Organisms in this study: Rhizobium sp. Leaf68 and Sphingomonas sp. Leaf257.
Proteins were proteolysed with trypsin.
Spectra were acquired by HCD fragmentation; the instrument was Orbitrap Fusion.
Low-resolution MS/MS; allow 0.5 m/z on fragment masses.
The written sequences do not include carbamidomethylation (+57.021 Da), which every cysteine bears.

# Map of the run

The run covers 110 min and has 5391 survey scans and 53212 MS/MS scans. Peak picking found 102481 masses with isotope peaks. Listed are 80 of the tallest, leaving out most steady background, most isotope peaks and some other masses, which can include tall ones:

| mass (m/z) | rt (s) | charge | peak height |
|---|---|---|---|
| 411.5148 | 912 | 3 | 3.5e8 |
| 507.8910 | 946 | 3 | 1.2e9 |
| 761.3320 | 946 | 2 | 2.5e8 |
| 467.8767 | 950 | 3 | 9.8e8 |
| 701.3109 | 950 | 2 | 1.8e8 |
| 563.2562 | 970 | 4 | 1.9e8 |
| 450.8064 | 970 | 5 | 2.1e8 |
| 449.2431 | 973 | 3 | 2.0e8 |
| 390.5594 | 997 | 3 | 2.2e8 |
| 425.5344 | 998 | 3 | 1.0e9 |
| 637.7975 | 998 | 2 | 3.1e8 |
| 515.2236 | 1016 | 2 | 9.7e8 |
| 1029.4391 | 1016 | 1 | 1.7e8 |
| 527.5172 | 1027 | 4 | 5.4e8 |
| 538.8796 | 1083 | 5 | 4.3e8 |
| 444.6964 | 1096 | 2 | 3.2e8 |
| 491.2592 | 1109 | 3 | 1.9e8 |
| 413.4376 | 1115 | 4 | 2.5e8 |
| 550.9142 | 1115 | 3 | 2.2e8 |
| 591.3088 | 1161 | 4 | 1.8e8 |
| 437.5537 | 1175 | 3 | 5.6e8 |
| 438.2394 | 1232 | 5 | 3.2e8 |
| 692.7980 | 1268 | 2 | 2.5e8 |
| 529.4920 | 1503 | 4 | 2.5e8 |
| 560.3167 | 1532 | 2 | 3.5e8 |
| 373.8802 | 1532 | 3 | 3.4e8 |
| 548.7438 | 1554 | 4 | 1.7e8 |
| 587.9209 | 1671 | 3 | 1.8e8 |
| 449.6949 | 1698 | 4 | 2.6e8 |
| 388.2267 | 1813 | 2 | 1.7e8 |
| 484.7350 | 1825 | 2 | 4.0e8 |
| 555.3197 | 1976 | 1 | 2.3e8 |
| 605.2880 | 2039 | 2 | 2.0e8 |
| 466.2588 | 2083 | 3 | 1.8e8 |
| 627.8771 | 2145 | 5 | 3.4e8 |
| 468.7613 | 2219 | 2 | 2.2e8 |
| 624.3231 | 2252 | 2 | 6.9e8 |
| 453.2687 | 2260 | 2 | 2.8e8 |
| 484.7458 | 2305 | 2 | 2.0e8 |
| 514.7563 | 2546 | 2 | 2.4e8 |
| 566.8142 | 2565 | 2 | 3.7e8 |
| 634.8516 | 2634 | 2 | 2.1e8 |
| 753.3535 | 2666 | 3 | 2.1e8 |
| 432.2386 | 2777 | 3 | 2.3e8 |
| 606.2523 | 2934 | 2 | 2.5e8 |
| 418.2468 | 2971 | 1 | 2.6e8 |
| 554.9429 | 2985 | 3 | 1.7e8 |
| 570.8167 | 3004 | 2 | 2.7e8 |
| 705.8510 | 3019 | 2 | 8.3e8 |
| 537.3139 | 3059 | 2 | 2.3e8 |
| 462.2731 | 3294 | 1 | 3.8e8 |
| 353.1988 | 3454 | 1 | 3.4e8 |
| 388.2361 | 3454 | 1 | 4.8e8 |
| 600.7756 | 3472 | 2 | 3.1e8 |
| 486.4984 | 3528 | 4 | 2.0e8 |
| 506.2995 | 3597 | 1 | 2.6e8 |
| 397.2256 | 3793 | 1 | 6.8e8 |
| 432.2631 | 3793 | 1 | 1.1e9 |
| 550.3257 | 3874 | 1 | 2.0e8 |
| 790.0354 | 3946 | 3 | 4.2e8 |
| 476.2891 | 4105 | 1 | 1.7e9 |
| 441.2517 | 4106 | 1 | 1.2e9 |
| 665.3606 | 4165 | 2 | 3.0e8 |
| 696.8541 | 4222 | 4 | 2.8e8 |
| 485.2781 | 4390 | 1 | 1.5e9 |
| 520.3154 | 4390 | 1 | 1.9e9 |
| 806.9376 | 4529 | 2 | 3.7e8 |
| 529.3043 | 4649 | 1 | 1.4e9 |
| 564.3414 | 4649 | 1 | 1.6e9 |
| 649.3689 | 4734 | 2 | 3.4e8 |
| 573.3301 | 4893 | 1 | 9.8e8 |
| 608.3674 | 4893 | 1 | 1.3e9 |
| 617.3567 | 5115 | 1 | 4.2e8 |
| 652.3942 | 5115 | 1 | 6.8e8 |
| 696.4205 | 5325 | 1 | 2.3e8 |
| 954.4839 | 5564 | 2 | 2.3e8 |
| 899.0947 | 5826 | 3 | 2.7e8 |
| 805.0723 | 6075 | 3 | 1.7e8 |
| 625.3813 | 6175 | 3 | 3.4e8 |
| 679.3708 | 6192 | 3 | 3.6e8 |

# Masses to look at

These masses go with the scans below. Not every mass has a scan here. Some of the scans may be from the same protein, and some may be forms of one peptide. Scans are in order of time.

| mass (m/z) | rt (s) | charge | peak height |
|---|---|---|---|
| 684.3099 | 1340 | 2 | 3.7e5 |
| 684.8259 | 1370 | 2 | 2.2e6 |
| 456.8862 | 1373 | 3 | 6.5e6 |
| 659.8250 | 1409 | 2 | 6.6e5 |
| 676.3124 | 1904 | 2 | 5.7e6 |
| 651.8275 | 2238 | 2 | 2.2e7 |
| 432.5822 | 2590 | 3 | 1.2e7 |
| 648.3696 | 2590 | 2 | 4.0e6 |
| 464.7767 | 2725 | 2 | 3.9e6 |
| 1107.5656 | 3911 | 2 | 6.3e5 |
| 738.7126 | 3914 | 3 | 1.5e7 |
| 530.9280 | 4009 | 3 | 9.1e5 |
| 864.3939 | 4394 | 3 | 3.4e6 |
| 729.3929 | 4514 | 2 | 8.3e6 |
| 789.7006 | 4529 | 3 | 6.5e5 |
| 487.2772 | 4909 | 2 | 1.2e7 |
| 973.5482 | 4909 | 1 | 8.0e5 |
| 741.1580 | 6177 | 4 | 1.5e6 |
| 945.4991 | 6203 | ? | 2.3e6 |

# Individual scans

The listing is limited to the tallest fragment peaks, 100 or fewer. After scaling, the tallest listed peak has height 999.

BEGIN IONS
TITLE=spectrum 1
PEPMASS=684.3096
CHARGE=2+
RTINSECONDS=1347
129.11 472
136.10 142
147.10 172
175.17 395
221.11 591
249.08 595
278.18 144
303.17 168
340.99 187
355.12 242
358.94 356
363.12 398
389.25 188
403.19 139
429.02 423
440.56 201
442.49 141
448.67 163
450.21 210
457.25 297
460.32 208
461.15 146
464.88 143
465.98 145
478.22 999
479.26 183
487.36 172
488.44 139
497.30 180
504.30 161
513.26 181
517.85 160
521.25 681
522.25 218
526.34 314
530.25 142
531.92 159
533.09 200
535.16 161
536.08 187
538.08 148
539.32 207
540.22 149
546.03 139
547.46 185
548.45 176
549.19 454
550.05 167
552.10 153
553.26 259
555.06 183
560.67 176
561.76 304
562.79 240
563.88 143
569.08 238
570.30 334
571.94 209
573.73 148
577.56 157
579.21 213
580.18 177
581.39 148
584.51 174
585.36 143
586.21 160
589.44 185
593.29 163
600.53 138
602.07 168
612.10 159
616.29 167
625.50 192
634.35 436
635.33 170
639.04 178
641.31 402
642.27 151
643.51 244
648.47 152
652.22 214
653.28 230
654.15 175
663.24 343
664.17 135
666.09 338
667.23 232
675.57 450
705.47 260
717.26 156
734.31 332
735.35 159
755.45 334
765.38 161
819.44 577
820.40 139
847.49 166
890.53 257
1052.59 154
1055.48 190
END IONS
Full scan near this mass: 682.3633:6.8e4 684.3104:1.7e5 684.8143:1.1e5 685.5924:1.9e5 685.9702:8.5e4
Assignments:
* 175.17 = y(1)
* 303.17 = y(3)
* 450.21 = y(4)
* 521.25 = y(5)
* 634.35 = y(6)
* 705.47 = y(7)
* 819.44 = y(8)
* 890.53 = y(9)
* 249.08 = b(2)
* 363.12 = b(3)
* 478.22 = b(4)
* 549.19 = b(5)
* 663.24 = b(6)
* 734.31 = b(7)
* 561.76 = b(11)²⁺
* 717.26 = b(7)-NH3
* 221.11 = a(2)
* 675.57 = parent-H2O²⁺
* 479.26 = b(4)+i
* 522.25 = y(5)+i
* 550.05 = b(5)+i
* 635.33 = y(6)+i
* 664.17 = b(6)+i
* 735.35 = b(7)+i
* 820.40 = y(8)+i
Possible sequences:
1. [Gln->pyro-Glu]-QHNDANAIAM[Oxidation]GAR: 0.99

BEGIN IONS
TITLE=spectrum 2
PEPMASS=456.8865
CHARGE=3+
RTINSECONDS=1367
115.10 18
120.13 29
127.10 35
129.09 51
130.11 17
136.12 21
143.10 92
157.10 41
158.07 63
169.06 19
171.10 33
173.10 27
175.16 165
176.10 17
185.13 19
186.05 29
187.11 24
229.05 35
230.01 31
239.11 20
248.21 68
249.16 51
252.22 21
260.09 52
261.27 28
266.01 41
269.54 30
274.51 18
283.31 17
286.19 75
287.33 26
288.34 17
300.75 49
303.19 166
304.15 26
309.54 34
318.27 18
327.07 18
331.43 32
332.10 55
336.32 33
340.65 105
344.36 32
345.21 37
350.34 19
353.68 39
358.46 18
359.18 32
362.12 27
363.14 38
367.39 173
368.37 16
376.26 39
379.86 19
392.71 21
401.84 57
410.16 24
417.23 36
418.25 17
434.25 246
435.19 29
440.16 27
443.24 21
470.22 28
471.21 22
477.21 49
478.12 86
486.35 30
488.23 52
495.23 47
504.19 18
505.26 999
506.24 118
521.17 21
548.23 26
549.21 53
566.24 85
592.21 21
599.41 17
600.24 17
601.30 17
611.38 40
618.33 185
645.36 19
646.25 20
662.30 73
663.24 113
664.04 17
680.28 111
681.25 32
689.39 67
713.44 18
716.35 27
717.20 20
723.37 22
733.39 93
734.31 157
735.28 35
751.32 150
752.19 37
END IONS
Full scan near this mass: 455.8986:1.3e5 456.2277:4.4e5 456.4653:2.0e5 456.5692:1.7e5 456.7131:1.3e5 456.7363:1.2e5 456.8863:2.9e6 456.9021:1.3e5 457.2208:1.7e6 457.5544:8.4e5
Assignments:
* 175.16 = y(1)
* 303.19 = y(3)
* 434.25 = y(4)
* 505.26 = y(5)
* 618.33 = y(6)
* 689.39 = y(7)
* 345.21 = y(7)²⁺
* 566.24 = b(5)
* 680.28 = b(6)
* 340.65 = b(6)²⁺
* 751.32 = b(7)
* 362.12 = b(3)-H2O
* 477.21 = b(4)-H2O
* 478.12 = b(4)-NH3
* 548.23 = b(5)-H2O
* 663.24 = b(6)-NH3
* 733.39 = b(7)-H2O
* 734.31 = b(7)-NH3
* 367.39 = b(7)-H2O²⁺
* 435.19 = y(4)+i
* 506.24 = y(5)+i
* 681.25 = b(6)+i
* 735.28 = b(7)-NH3+i
* 752.19 = b(7)+i
Possible sequences:
1. QHNDANAIAMGAR: 0.99

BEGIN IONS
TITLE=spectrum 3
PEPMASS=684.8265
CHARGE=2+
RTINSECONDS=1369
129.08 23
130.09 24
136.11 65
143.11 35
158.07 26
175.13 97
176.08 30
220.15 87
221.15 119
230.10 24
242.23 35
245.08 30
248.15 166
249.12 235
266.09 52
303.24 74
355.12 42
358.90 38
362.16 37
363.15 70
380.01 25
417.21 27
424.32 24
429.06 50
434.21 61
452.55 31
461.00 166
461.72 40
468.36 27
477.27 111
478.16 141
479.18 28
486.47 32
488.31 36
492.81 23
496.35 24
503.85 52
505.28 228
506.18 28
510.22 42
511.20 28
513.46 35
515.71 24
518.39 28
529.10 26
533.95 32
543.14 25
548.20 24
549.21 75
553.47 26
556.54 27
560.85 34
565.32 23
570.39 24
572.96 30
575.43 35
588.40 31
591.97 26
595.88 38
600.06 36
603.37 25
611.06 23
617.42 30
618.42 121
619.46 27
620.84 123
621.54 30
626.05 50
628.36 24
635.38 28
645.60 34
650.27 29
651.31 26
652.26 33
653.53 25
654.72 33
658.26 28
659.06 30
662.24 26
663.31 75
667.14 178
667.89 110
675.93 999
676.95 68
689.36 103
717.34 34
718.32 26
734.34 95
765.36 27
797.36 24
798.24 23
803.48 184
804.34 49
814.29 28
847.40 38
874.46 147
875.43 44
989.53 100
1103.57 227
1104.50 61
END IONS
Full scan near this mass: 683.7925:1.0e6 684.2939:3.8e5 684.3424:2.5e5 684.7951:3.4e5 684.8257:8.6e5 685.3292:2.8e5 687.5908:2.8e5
The same neutral mass as scan 2, in a different charge state and at about the same time. Shared peaks include scan 2's y(1), y(3), y(4), y(5), y(6) and y(7).
Assignments:
* 175.13 = y(1)
* 303.24 = y(3)
* 434.21 = y(4)
* 505.28 = y(5)
* 618.42 = y(6)
* 689.36 = y(7)
* 803.48 = y(8)
* 874.46 = y(9)
* 989.53 = y(10)
* 1103.57 = y(11)
* 620.84 = y(12)²⁺
* 266.09 = b(2)
* 417.21 = y(4)-NH3
* 488.31 = y(5)-NH3
* 248.15 = b(2)-H2O
* 249.12 = b(2)-NH3
* 362.16 = b(3)-H2O
* 363.15 = b(3)-NH3
* 477.27 = b(4)-H2O
* 478.16 = b(4)-NH3
* 548.20 = b(5)-H2O
* 549.21 = b(5)-NH3
* 662.24 = b(6)-H2O
* 663.31 = b(6)-NH3
* 734.34 = b(7)-NH3
* 847.40 = b(8)-NH3
* 675.93 = parent-H2O²⁺
* 479.18 = b(4)-NH3+i
* 506.18 = y(5)+i
* 619.46 = y(6)+i
* 804.34 = y(8)+i
* 875.43 = y(9)+i
* 1104.50 = y(11)+i
Possible sequences:
1. QHNDANAIAMGAR: 0.99

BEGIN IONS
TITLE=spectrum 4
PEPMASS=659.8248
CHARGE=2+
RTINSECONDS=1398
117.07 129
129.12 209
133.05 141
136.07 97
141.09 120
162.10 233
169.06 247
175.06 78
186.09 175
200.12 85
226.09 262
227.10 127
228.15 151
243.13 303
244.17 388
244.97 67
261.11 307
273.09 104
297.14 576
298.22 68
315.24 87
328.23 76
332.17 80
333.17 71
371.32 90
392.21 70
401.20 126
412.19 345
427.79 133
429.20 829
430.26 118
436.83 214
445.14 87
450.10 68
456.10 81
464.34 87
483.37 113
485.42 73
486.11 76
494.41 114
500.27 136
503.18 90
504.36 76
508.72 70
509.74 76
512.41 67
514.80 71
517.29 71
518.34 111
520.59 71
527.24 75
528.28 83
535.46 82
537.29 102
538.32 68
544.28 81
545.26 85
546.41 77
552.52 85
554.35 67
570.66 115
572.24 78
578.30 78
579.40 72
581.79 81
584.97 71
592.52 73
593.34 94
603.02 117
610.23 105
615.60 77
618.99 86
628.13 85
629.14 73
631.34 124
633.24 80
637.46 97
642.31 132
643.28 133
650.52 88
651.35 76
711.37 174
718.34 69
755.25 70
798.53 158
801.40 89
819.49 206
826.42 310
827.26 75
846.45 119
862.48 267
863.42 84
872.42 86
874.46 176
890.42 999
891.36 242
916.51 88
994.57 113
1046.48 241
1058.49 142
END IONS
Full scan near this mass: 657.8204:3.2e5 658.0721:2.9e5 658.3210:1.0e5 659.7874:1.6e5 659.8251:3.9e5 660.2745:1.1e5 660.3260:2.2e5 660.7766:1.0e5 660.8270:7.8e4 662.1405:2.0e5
Assignments:
* 133.05 = y(1)
* 261.11 = y(2)
* 332.17 = y(3)
* 429.20 = y(4)
* 801.40 = y(8)
* 371.32 = b(3)
* 518.34 = b(4)
* 631.34 = b(5)
* 718.34 = b(6)
* 819.49 = b(7)
* 890.42 = b(8)
* 1058.49 = b(10)
* 243.13 = y(2)-H2O
* 412.19 = y(4)-NH3
* 1046.48 = y(10)-NH3
* 872.42 = b(8)-H2O
* 129.12 = a(1)
* 228.15 = a(2)
* 862.48 = a(8)
* 500.27 = y(5) or b(4)-H2O
* 430.26 = y(4)+i
* 891.36 = b(8)+i
Possible sequences:
1. RVDM[Oxidation]LSTAPAQN: 0.99

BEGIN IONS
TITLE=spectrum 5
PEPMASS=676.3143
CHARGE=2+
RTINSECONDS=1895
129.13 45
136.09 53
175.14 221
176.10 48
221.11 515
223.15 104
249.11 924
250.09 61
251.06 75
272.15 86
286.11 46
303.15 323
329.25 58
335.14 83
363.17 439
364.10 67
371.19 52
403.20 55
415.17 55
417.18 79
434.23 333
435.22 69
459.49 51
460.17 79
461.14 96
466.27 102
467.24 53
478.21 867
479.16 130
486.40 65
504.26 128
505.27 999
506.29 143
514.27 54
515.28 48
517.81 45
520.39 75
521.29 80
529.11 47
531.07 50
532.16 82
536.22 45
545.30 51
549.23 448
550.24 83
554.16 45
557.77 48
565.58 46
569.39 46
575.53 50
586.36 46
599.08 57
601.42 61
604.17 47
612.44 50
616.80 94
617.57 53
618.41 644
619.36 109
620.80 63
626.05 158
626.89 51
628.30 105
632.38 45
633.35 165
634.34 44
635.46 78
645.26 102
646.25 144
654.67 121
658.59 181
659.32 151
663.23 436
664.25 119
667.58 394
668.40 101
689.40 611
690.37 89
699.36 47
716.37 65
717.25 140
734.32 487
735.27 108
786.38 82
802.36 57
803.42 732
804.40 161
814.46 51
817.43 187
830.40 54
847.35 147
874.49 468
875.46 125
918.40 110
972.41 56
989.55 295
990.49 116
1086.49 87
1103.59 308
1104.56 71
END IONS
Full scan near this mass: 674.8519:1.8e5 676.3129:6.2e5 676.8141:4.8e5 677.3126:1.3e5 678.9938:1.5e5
Compared with scan 1, this peptide measures about 15.99 Da lighter. Shared peaks include scan 1's b(2), b(3), b(4), b(5), b(6), b(7), y(1) and y(3). Shifted by that mass: that scan's y(4) to 434.23, y(5) to 505.27, y(6) to 618.41, y(7) to 689.40, y(8) to 803.42.
Assignments:
* 175.14 = y(1)
* 303.15 = y(3)
* 434.23 = y(4)
* 505.27 = y(5)
* 618.41 = y(6)
* 689.40 = y(7)
* 803.42 = y(8)
* 874.49 = y(9)
* 989.55 = y(10)
* 1103.59 = y(11)
* 620.80 = y(12)²⁺
* 249.11 = b(2)
* 363.17 = b(3)
* 478.21 = b(4)
* 549.23 = b(5)
* 663.23 = b(6)
* 734.32 = b(7)
* 847.35 = b(8)
* 918.40 = b(9)
* 286.11 = y(3)-NH3
* 417.18 = y(4)-NH3
* 601.42 = y(6)-NH3
* 786.38 = y(8)-NH3
* 972.41 = y(10)-NH3
* 1086.49 = y(11)-NH3
* 460.17 = b(4)-H2O
* 461.14 = b(4)-NH3
* 532.16 = b(5)-NH3
* 645.26 = b(6)-H2O
* 646.25 = b(6)-NH3
* 716.37 = b(7)-H2O
* 717.25 = b(7)-NH3
* 830.40 = b(8)-NH3
* 221.11 = a(2)
* 335.14 = a(3)
* 521.29 = a(5)
* 667.58 = parent-H2O²⁺
* 364.10 = b(3)+i
* 435.22 = y(4)+i
* 479.16 = b(4)+i
* 506.29 = y(5)+i
* 550.24 = b(5)+i
* 619.36 = y(6)+i
* 664.25 = b(6)+i
* 690.37 = y(7)+i
* 735.27 = b(7)+i
* 804.40 = y(8)+i
* 875.46 = y(9)+i
* 990.49 = y(10)+i
* 1104.56 = y(11)+i
Possible sequences:
1. [Gln->pyro-Glu]-QHNDANAIAMGAR: 0.99

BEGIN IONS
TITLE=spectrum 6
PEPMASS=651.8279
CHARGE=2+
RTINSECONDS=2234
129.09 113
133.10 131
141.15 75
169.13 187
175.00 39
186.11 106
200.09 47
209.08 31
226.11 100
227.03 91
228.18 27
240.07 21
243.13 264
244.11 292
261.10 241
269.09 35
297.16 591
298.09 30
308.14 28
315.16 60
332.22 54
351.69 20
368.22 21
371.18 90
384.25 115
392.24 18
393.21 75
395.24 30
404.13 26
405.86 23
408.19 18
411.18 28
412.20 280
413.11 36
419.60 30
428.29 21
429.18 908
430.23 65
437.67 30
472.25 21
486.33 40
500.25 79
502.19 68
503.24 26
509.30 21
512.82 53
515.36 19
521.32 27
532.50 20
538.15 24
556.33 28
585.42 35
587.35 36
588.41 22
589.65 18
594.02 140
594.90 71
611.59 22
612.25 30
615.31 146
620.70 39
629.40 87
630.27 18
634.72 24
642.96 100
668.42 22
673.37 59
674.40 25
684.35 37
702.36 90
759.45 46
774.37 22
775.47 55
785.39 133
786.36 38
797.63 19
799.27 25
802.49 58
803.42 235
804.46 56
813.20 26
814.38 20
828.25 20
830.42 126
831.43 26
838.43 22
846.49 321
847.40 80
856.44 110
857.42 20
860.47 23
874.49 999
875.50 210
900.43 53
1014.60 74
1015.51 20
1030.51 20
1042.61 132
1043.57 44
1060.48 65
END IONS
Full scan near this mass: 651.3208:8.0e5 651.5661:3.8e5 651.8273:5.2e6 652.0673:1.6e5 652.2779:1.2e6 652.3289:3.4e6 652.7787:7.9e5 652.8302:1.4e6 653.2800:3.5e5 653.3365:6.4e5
Relative to scan 4, the neutral mass is about 15.99 Da lighter. Shared peaks include scan 4's b(3), y(1), y(2), y(3) and y(4). Shifted by that mass: scan 4's b(4) to 502.19, b(5) to 615.31, b(6) to 702.36, b(7) to 803.42, b(8) to 874.49.
Assignments:
* 133.10 = y(1)
* 261.10 = y(2)
* 332.22 = y(3)
* 429.18 = y(4)
* 500.25 = y(5)
* 371.18 = b(3)
* 502.19 = b(4)
* 615.31 = b(5)
* 702.36 = b(6)
* 803.42 = b(7)
* 874.49 = b(8)
* 1042.61 = b(10)
* 243.13 = y(2)-H2O
* 244.11 = y(2)-NH3
* 315.16 = y(3)-NH3
* 411.18 = y(4)-H2O
* 412.20 = y(4)-NH3
* 1030.51 = y(10)-NH3
* 684.35 = b(6)-H2O
* 785.39 = b(7)-H2O
* 856.44 = b(8)-H2O
* 129.09 = a(1)
* 587.35 = a(5)
* 846.49 = a(8)
* 642.96 = parent-H2O²⁺
* 413.11 = y(4)-NH3+i
* 430.23 = y(4)+i
* 503.24 = b(4)+i
* 804.46 = b(7)+i
* 875.50 = b(8)+i
* 1043.57 = b(10)+i
Possible sequences:
1. RVDMLSTAPAQN: 0.99

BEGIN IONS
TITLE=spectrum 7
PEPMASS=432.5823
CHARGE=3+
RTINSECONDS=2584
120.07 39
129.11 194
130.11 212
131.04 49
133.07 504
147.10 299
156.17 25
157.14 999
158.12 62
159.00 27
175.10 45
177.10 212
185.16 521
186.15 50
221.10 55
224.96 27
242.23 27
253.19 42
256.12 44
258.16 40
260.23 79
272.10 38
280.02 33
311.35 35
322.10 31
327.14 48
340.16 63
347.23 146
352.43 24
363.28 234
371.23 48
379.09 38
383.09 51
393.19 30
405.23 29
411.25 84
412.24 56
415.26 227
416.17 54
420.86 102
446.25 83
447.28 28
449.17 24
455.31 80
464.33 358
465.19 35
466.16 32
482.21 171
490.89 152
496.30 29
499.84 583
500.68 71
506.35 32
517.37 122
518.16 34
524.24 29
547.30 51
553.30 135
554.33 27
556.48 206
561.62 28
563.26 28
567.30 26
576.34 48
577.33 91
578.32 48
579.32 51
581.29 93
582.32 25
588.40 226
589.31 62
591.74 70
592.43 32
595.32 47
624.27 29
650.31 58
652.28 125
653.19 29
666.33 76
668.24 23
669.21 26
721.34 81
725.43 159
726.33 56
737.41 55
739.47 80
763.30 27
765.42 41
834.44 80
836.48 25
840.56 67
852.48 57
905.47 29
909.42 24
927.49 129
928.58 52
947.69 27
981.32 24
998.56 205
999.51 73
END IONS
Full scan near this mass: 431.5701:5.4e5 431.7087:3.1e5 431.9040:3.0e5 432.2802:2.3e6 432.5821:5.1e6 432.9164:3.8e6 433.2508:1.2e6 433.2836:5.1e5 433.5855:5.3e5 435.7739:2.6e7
Assignments:
* 147.10 = y(1)
* 260.23 = y(2)
* 347.23 = y(3)
* 446.25 = y(4)
* 517.37 = y(5)
* 588.40 = y(6)
* 725.43 = y(7)
* 363.28 = y(7)²⁺
* 840.56 = y(8)
* 420.86 = y(8)²⁺
* 927.49 = y(9)
* 464.33 = y(9)²⁺
* 998.56 = y(10)
* 499.84 = y(10)²⁺
* 556.48 = y(11)²⁺
* 185.16 = b(2)
* 129.11 = y(1)-H2O
* 130.11 = y(1)-NH3
* 490.89 = y(10)-H2O²⁺
* 553.30 = b(6)-H2O
* 157.14 = a(2)
* 447.28 = y(4)+i
* 554.33 = b(6)-H2O+i
* 589.31 = y(6)+i
* 726.33 = y(7)+i
* 928.58 = y(9)+i
* 999.51 = y(10)+i
Possible sequences:
1. IAIASDHAAVSLK: 0.99

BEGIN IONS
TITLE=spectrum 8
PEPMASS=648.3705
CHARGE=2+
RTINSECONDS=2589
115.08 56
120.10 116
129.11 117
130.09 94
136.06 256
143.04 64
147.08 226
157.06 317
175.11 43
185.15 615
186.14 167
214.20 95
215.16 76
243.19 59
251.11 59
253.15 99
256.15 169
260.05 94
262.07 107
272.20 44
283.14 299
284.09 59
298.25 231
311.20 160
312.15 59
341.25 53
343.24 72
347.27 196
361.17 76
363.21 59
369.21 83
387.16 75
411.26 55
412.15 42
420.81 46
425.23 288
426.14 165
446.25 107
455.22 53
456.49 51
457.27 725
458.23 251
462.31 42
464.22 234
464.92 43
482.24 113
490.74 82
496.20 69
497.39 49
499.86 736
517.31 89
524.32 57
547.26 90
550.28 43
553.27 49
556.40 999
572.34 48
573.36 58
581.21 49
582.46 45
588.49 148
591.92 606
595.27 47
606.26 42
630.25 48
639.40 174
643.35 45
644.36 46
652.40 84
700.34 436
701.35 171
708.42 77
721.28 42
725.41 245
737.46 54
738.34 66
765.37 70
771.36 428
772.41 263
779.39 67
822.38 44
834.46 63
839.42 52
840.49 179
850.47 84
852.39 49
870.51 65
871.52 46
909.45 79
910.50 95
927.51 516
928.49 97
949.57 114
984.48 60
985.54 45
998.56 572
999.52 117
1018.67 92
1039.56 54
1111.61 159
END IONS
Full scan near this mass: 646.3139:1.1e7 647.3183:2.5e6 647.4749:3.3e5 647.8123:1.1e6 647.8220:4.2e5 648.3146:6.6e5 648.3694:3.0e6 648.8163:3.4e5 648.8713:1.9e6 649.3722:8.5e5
Same neutral mass as scan 7, at another charge and at about the same time. Recurring here: scan 7's y(7)²⁺, y(8), y(8)²⁺, y(9), y(9)²⁺, y(10), y(10)²⁺ and y(11)²⁺.
Assignments:
* 147.08 = y(1)
* 347.27 = y(3)
* 446.25 = y(4)
* 517.31 = y(5)
* 588.49 = y(6)
* 725.41 = y(7)
* 363.21 = y(7)²⁺
* 840.49 = y(8)
* 420.81 = y(8)²⁺
* 927.51 = y(9)
* 464.22 = y(9)²⁺
* 998.56 = y(10)
* 499.86 = y(10)²⁺
* 1111.61 = y(11)
* 556.40 = y(11)²⁺
* 591.92 = y(12)²⁺
* 185.15 = b(2)
* 298.25 = b(3)
* 369.21 = b(4)
* 779.39 = b(8)
* 850.47 = b(9)
* 949.57 = b(10)
* 129.11 = y(1)-H2O
* 243.19 = y(2)-NH3
* 909.45 = y(9)-H2O
* 910.50 = y(9)-NH3
* 553.27 = b(6)-H2O
* 157.06 = a(2)
* 341.25 = a(4)
* 639.40 = parent-H2O²⁺
* 928.49 = y(9)+i
* 999.52 = y(10)+i
Possible sequences:
1. IAIASDHAAVSLK: 0.99

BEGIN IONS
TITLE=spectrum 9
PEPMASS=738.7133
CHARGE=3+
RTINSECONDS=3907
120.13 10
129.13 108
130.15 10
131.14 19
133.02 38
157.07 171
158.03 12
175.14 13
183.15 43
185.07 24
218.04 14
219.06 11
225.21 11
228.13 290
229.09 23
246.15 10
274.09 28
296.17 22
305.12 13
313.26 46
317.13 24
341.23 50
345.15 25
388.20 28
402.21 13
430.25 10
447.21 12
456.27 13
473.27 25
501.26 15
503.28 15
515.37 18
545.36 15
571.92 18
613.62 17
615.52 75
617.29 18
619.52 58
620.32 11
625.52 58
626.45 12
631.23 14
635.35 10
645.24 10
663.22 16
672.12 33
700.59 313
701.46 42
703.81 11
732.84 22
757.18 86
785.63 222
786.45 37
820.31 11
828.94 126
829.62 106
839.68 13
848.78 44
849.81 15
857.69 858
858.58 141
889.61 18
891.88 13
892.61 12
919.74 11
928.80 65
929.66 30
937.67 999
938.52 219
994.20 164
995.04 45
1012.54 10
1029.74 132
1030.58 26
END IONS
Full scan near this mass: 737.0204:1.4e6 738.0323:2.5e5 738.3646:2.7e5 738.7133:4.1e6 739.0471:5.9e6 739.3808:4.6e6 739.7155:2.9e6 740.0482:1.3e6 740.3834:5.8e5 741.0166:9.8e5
Assignments:
* 615.52 = y(11)²⁺
* 672.12 = y(12)²⁺
* 700.59 = y(13)²⁺
* 757.18 = y(14)²⁺
* 785.63 = y(15)²⁺
* 828.94 = y(16)²⁺
* 857.69 = y(17)²⁺
* 937.67 = y(18)²⁺
* 625.52 = y(18)³⁺
* 994.20 = y(19)²⁺
* 157.07 = b(2)
* 228.13 = b(3)
* 341.23 = b(4)
* 317.13 = y(2)-H2O
* 388.20 = y(3)-H2O
* 129.13 = a(2)
* 313.26 = a(4)
* 473.27 = a(5)
* 1029.74 = y(20)²⁺ or y(9)
* 732.84 = parent-H2O³⁺
Possible sequences:
1. GVALCGSGIGISIAANRNPACR: 0.99

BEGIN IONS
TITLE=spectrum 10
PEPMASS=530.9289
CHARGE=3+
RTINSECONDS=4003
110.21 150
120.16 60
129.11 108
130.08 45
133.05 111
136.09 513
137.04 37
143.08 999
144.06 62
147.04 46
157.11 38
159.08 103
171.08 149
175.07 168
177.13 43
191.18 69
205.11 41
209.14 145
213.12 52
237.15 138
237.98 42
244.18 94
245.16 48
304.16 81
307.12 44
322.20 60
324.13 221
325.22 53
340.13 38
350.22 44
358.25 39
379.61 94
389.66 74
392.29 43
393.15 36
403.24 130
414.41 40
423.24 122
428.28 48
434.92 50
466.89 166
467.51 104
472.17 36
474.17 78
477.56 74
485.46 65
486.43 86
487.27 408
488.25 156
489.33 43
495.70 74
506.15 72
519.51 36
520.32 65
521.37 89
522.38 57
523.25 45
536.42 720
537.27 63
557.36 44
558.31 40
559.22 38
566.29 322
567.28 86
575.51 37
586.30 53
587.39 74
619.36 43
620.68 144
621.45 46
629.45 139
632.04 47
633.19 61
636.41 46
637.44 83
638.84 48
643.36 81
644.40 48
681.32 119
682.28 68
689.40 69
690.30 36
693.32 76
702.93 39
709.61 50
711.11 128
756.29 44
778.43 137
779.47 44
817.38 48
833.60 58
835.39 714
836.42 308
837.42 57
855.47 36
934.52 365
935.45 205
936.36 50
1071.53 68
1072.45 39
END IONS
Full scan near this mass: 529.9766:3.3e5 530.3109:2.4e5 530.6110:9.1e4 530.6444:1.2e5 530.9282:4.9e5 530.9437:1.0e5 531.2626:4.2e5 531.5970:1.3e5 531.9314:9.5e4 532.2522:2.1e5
Assignments:
* 175.07 = y(1)
* 304.16 = y(2)
* 403.24 = y(3)
* 566.29 = y(4)
* 681.32 = y(5)
* 778.43 = y(6)
* 389.66 = y(6)²⁺
* 835.39 = y(7)
* 934.52 = y(8)
* 1071.53 = y(9)
* 536.42 = y(9)²⁺
* 629.45 = y(10)²⁺
* 711.11 = y(11)²⁺
* 171.08 = b(2)
* 520.32 = b(4)
* 756.29 = b(6)
* 157.11 = y(1)-H2O
* 143.08 = a(2)
* 110.21 = imm H
* 136.09 = imm Y
* 159.08 = imm W
* 567.28 = y(4)+i
* 682.28 = y(5)+i
* 779.47 = y(6)+i
* 836.42 = y(7)+i
* 935.45 = y(8)+i
* 1072.45 = y(9)+i
Possible sequences:
1. GLYWHVGPDYVER: 0.99

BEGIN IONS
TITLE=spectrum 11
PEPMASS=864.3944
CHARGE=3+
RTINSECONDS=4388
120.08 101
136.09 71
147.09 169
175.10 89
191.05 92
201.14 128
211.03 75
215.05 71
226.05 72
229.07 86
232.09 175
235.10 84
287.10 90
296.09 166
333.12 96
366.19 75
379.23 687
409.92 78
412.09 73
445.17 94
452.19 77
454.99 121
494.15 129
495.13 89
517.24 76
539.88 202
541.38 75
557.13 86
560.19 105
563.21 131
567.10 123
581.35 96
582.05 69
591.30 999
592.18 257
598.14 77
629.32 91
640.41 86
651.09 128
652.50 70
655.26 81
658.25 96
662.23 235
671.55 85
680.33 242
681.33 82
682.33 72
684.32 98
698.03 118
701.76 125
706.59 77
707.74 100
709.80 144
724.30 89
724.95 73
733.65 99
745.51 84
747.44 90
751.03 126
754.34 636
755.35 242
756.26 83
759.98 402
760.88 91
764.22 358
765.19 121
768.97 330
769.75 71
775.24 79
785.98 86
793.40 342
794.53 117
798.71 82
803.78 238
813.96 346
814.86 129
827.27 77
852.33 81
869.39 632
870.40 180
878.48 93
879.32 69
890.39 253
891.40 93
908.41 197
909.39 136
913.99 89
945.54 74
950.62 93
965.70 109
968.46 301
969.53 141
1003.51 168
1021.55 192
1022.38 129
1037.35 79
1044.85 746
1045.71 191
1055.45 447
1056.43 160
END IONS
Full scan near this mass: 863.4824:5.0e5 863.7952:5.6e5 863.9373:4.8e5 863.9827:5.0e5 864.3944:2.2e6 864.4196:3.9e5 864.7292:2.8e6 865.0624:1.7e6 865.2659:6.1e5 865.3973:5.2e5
Assignments:
* 175.10 = y(1)
* 232.09 = y(2)
* 379.23 = y(3)
* 494.15 = y(4)
* 591.30 = y(5)
* 754.34 = y(6)
* 869.39 = y(7)
* 968.46 = y(8)
* 1055.45 = y(9)
* 785.98 = y(15)²⁺
* 452.19 = b(4)
* 680.33 = b(6)
* 793.40 = b(7)
* 908.41 = b(8)
* 1021.55 = b(9)
* 539.88 = b(10)²⁺
* 768.97 = b(15)²⁺
* 215.05 = y(2)-NH3
* 852.33 = y(7)-NH3
* 563.21 = b(5)-H2O
* 890.39 = b(8)-H2O
* 1003.51 = b(9)-H2O
* 287.10 = a(3)
* 759.98 = y(21)³⁺ or b(15)-H2O²⁺
* 120.08 = imm F
* 136.09 = imm Y
* 592.18 = y(5)+i
* 681.33 = b(6)+i
* 755.35 = y(6)+i
* 794.53 = b(7)+i
* 870.40 = y(7)+i
* 909.39 = b(8)+i
* 969.53 = y(8)+i
* 1022.38 = b(9)+i
* 1056.43 = y(9)+i
Possible sequences:
1. EQGHEVLDLGTDGNASVDYPDFGR: 0.99

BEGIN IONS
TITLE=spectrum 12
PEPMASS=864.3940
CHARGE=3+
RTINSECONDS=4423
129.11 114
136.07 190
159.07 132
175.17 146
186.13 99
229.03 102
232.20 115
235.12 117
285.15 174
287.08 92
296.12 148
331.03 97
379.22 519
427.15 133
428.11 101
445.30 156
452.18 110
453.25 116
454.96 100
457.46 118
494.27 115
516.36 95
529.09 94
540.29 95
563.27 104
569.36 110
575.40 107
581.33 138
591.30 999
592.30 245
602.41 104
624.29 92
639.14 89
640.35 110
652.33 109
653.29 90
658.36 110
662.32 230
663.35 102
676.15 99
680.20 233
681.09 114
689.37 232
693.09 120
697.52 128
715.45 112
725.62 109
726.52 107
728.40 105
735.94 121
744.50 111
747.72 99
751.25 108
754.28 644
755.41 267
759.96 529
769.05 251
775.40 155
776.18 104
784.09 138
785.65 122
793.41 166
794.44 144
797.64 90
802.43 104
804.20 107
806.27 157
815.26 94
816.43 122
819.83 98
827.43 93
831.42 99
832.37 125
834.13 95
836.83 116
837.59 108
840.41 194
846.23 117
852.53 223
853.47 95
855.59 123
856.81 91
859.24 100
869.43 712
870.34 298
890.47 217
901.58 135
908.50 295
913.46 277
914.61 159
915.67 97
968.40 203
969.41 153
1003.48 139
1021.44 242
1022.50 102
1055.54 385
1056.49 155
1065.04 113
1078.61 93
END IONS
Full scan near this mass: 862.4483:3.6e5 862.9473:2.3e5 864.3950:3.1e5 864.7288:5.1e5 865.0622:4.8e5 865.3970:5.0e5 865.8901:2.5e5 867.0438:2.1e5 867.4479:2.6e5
The same precursor as scan 11. The peaks in common include that scan's y(2), y(3), y(4), y(5), y(6), y(7), y(8) and y(9).
Assignments:
* 175.17 = y(1)
* 232.20 = y(2)
* 379.22 = y(3)
* 494.27 = y(4)
* 591.30 = y(5)
* 754.28 = y(6)
* 869.43 = y(7)
* 968.40 = y(8)
* 1055.54 = y(9)
* 452.18 = b(4)
* 581.33 = b(5)
* 680.20 = b(6)
* 793.41 = b(7)
* 908.50 = b(8)
* 454.96 = b(8)²⁺
* 1021.44 = b(9)
* 1078.61 = b(10)
* 769.05 = b(15)²⁺
* 563.27 = b(5)-H2O
* 662.32 = b(6)-H2O
* 775.40 = b(7)-H2O
* 1003.48 = b(9)-H2O
* 759.96 = y(21)³⁺ or b(15)-H2O²⁺
* 136.07 = imm Y
* 592.30 = y(5)+i
* 663.35 = b(6)-H2O+i
* 681.09 = b(6)+i
* 755.41 = y(6)+i
* 870.34 = y(7)+i
* 969.41 = y(8)+i
* 1022.50 = b(9)+i
* 1056.49 = y(9)+i
Possible sequences:
1. EQGHEVLDLGTDGNASVDYPDFGR: 0.99

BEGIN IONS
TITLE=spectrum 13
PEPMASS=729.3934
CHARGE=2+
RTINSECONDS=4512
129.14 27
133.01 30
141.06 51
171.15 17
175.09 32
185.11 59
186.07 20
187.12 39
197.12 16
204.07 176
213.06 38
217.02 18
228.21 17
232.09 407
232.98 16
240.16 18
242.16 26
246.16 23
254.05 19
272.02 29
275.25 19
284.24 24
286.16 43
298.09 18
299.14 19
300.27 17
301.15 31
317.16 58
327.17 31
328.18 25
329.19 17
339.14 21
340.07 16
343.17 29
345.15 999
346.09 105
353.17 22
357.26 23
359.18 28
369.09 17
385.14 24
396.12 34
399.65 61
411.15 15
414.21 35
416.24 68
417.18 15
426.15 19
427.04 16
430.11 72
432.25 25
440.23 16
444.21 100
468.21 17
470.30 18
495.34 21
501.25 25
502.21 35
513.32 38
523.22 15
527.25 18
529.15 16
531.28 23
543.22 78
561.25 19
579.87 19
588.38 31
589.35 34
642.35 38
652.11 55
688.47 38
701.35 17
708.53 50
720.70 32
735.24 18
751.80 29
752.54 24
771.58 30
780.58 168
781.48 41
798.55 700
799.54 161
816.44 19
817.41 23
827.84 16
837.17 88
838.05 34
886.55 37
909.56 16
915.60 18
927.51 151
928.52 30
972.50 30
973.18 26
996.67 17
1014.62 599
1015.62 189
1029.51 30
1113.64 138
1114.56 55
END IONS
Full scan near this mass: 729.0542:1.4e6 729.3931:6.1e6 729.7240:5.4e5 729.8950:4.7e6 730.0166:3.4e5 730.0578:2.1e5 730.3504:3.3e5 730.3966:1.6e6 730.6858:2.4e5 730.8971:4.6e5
Assignments:
* 175.09 = y(1)
* 246.16 = y(2)
* 359.18 = y(3)
* 501.25 = y(5)
* 588.38 = y(6)
* 798.55 = y(8)
* 927.51 = y(9)
* 1014.62 = y(10)
* 1113.64 = y(11)
* 232.09 = b(2)
* 345.15 = b(3)
* 444.21 = b(4)
* 531.28 = b(5)
* 780.58 = y(8)-H2O
* 327.17 = b(3)-H2O
* 513.32 = b(5)-H2O
* 642.35 = b(6)-H2O
* 133.01 = a(1)
* 204.07 = a(2)
* 317.16 = a(3)
* 416.24 = a(4)
* 799.54 = y(8)+i
* 928.52 = y(9)+i
* 1015.62 = y(10)+i
* 1114.56 = y(11)+i
Possible sequences:
1. CALVSEPLSAALAR: 0.99

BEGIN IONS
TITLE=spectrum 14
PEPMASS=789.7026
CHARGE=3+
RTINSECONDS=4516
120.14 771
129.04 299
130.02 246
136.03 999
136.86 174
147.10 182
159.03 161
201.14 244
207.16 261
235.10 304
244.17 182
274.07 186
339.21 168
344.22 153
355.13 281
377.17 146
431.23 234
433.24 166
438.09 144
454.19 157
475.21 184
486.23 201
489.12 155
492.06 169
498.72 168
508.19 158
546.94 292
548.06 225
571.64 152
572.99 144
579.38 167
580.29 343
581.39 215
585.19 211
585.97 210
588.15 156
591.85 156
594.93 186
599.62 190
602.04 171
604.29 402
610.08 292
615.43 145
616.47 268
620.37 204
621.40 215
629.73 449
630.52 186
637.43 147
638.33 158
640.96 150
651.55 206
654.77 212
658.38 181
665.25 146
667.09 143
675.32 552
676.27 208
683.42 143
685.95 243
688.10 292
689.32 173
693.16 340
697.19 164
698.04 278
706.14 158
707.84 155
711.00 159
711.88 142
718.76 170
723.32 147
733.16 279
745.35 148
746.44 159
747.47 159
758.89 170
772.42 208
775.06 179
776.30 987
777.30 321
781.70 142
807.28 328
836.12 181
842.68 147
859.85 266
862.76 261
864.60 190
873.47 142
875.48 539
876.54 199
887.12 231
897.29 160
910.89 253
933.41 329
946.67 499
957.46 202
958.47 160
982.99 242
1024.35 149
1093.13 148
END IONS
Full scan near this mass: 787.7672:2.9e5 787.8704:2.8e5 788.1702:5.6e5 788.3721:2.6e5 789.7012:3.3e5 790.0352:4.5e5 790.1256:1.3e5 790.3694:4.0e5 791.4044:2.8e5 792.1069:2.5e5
Assignments:
* 147.10 = y(1)
* 475.21 = y(4)
* 604.29 = y(5)
* 675.32 = y(6)
* 776.30 = y(7)
* 875.48 = y(8)
* 693.16 = y(13)²⁺
* 807.28 = y(15)²⁺
* 377.17 = b(3)
* 629.73 = b(12)²⁺
* 235.10 = a(2)
* 486.23 = a(4)
* 946.67 = y(9) or b(18)²⁺
* 120.14 = imm F
* 136.03 = imm Y
* 676.27 = y(6)+i
* 777.30 = y(7)+i
* 876.54 = y(8)+i
Possible sequences:
1. FDNHPGSLDGFAYAVTAEEAQK: 0.99

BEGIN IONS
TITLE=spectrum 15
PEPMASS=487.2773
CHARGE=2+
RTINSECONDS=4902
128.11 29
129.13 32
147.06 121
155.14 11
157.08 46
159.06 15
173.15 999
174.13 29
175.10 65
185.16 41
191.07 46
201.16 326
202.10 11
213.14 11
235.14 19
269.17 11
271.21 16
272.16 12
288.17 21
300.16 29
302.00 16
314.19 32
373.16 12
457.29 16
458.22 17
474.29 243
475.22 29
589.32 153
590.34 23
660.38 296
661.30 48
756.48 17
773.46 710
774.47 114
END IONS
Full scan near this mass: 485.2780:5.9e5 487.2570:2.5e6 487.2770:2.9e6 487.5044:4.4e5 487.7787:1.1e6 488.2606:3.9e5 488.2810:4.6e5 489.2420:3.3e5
Assignments:
* 175.10 = y(1)
* 288.17 = y(2)
* 474.29 = y(3)
* 589.32 = y(4)
* 660.38 = y(5)
* 773.46 = y(6)
* 201.16 = b(2)
* 314.19 = b(3)
* 157.08 = y(1)-H2O
* 173.15 = a(2)
* 159.06 = imm W
* 475.22 = y(3)+i
* 590.34 = y(4)+i
* 661.30 = y(5)+i
* 774.47 = y(6)+i
Possible sequences:
1. TVLADWLR: 0.99

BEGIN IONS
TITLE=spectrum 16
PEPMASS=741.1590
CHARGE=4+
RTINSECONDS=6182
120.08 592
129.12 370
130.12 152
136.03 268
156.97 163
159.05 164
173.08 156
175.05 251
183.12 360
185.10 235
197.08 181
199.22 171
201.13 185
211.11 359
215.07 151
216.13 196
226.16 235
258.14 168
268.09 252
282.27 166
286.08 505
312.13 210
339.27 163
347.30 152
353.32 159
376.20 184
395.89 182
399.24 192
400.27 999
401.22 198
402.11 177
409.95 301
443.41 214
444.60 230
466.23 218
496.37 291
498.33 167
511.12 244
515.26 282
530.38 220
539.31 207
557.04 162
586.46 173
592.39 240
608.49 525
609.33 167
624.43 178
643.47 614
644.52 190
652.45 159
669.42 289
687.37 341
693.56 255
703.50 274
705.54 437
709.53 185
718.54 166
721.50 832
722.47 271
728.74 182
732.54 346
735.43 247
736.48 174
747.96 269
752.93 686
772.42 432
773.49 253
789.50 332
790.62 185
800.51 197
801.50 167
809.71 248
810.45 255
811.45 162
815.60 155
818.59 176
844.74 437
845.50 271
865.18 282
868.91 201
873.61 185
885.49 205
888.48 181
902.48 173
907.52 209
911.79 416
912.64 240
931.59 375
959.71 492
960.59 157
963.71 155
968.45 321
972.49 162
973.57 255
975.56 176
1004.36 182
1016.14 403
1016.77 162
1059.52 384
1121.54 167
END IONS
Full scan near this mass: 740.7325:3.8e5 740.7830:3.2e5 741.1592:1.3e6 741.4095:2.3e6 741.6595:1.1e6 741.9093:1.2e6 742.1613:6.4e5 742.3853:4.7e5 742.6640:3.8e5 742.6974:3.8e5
Assignments:
* 175.05 = y(1)
* 400.27 = y(3)
* 515.26 = y(4)
* 586.46 = y(5)
* 643.47 = y(6)
* 772.42 = y(7)
* 885.49 = y(8)
* 972.49 = y(9)
* 1059.52 = y(10)
* 752.93 = y(14)²⁺
* 809.71 = y(15)²⁺
* 873.61 = y(16)²⁺
* 959.71 = y(18)²⁺
* 1016.14 = y(19)²⁺
* 226.16 = b(2)
* 608.49 = b(6)
* 721.50 = b(7)
* 818.59 = b(8)
* 409.95 = b(8)²⁺
* 931.59 = b(9)
* 498.33 = y(4)-NH3
* 703.50 = b(7)-H2O
* 800.51 = b(8)-H2O or y(15)-H2O²⁺
* 401.22 = y(3)+i
* 609.33 = b(6)+i
* 644.52 = y(6)+i
* 722.47 = b(7)+i
* 773.49 = y(7)+i
Possible sequences:
1. PKAPTLIPILGDQLSMNLSSLEGADPKR: 0.98

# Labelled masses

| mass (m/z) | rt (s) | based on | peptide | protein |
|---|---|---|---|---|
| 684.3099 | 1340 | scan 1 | [Gln->pyro-Glu]-QHNDANAIAM[Oxidation]GAR | Ribose 5-phosphate isomerase (A0A147I995) |
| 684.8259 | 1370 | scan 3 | QHNDANAIAMGAR | Ribose 5-phosphate isomerase (A0A147I995) |
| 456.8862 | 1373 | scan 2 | QHNDANAIAMGAR | Ribose 5-phosphate isomerase (A0A147I995) |
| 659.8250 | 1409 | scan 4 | RVDM[Oxidation]LSTAPAQN | Ribose 5-phosphate isomerase (A0A147I995) |
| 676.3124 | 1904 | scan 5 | [Gln->pyro-Glu]-QHNDANAIAMGAR | Ribose 5-phosphate isomerase (A0A147I995) |
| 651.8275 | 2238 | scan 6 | RVDMLSTAPAQN | Ribose 5-phosphate isomerase (A0A147I995) |
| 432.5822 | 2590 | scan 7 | IAIASDHAAVSLK | Ribose 5-phosphate isomerase (A0A147I995) |
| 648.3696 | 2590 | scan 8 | IAIASDHAAVSLK | Ribose 5-phosphate isomerase (A0A147I995) |
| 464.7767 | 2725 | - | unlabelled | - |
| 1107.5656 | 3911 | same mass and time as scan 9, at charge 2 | GVALCGSGIGISIAANRNPACR | Ribose 5-phosphate isomerase (A0A147I995) |
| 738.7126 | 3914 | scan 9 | GVALCGSGIGISIAANRNPACR | Ribose 5-phosphate isomerase (A0A147I995) |
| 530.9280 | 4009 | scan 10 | GLYWHVGPDYVER | Deoxyribodipyrimidine photolyase (A0A147J874) |
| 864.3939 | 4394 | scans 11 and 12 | EQGHEVLDLGTDGNASVDYPDFGR | a variant or close relative of Ribose 5-phosphate isomerase (A0A147I995) |
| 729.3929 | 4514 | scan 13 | CALVSEPLSAALAR | Ribose 5-phosphate isomerase (A0A147I995) |
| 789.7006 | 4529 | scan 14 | FDNHPGSLDGFAYAVTAEEAQK | Deoxyribodipyrimidine photolyase (A0A147J874) |
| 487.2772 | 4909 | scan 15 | TVLADWLR | Ribose 5-phosphate isomerase (A0A147I995) |
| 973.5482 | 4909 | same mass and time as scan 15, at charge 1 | TVLADWLR | Ribose 5-phosphate isomerase (A0A147I995) |
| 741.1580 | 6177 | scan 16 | PKAPTLIPILGDQLSMNLSSLEGADPKR | a variant or close relative of Deoxyribodipyrimidine photolyase (A0A147J874) |
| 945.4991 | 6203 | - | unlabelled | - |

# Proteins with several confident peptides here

- Scans 1, 2, 3, 4, 5, 6, 7, 8, 9, 11, 12, 13 and 15: 7 peptides of Ribose 5-phosphate isomerase (NS319_00510, A0A147I995, Sphingomonas sanguinis) or of its close relatives.
- Scans 10, 14 and 16: 3 peptides of Deoxyribodipyrimidine photolyase (NS258_10090, A0A147J874, Sphingomonas sanguinis) or of its close relatives.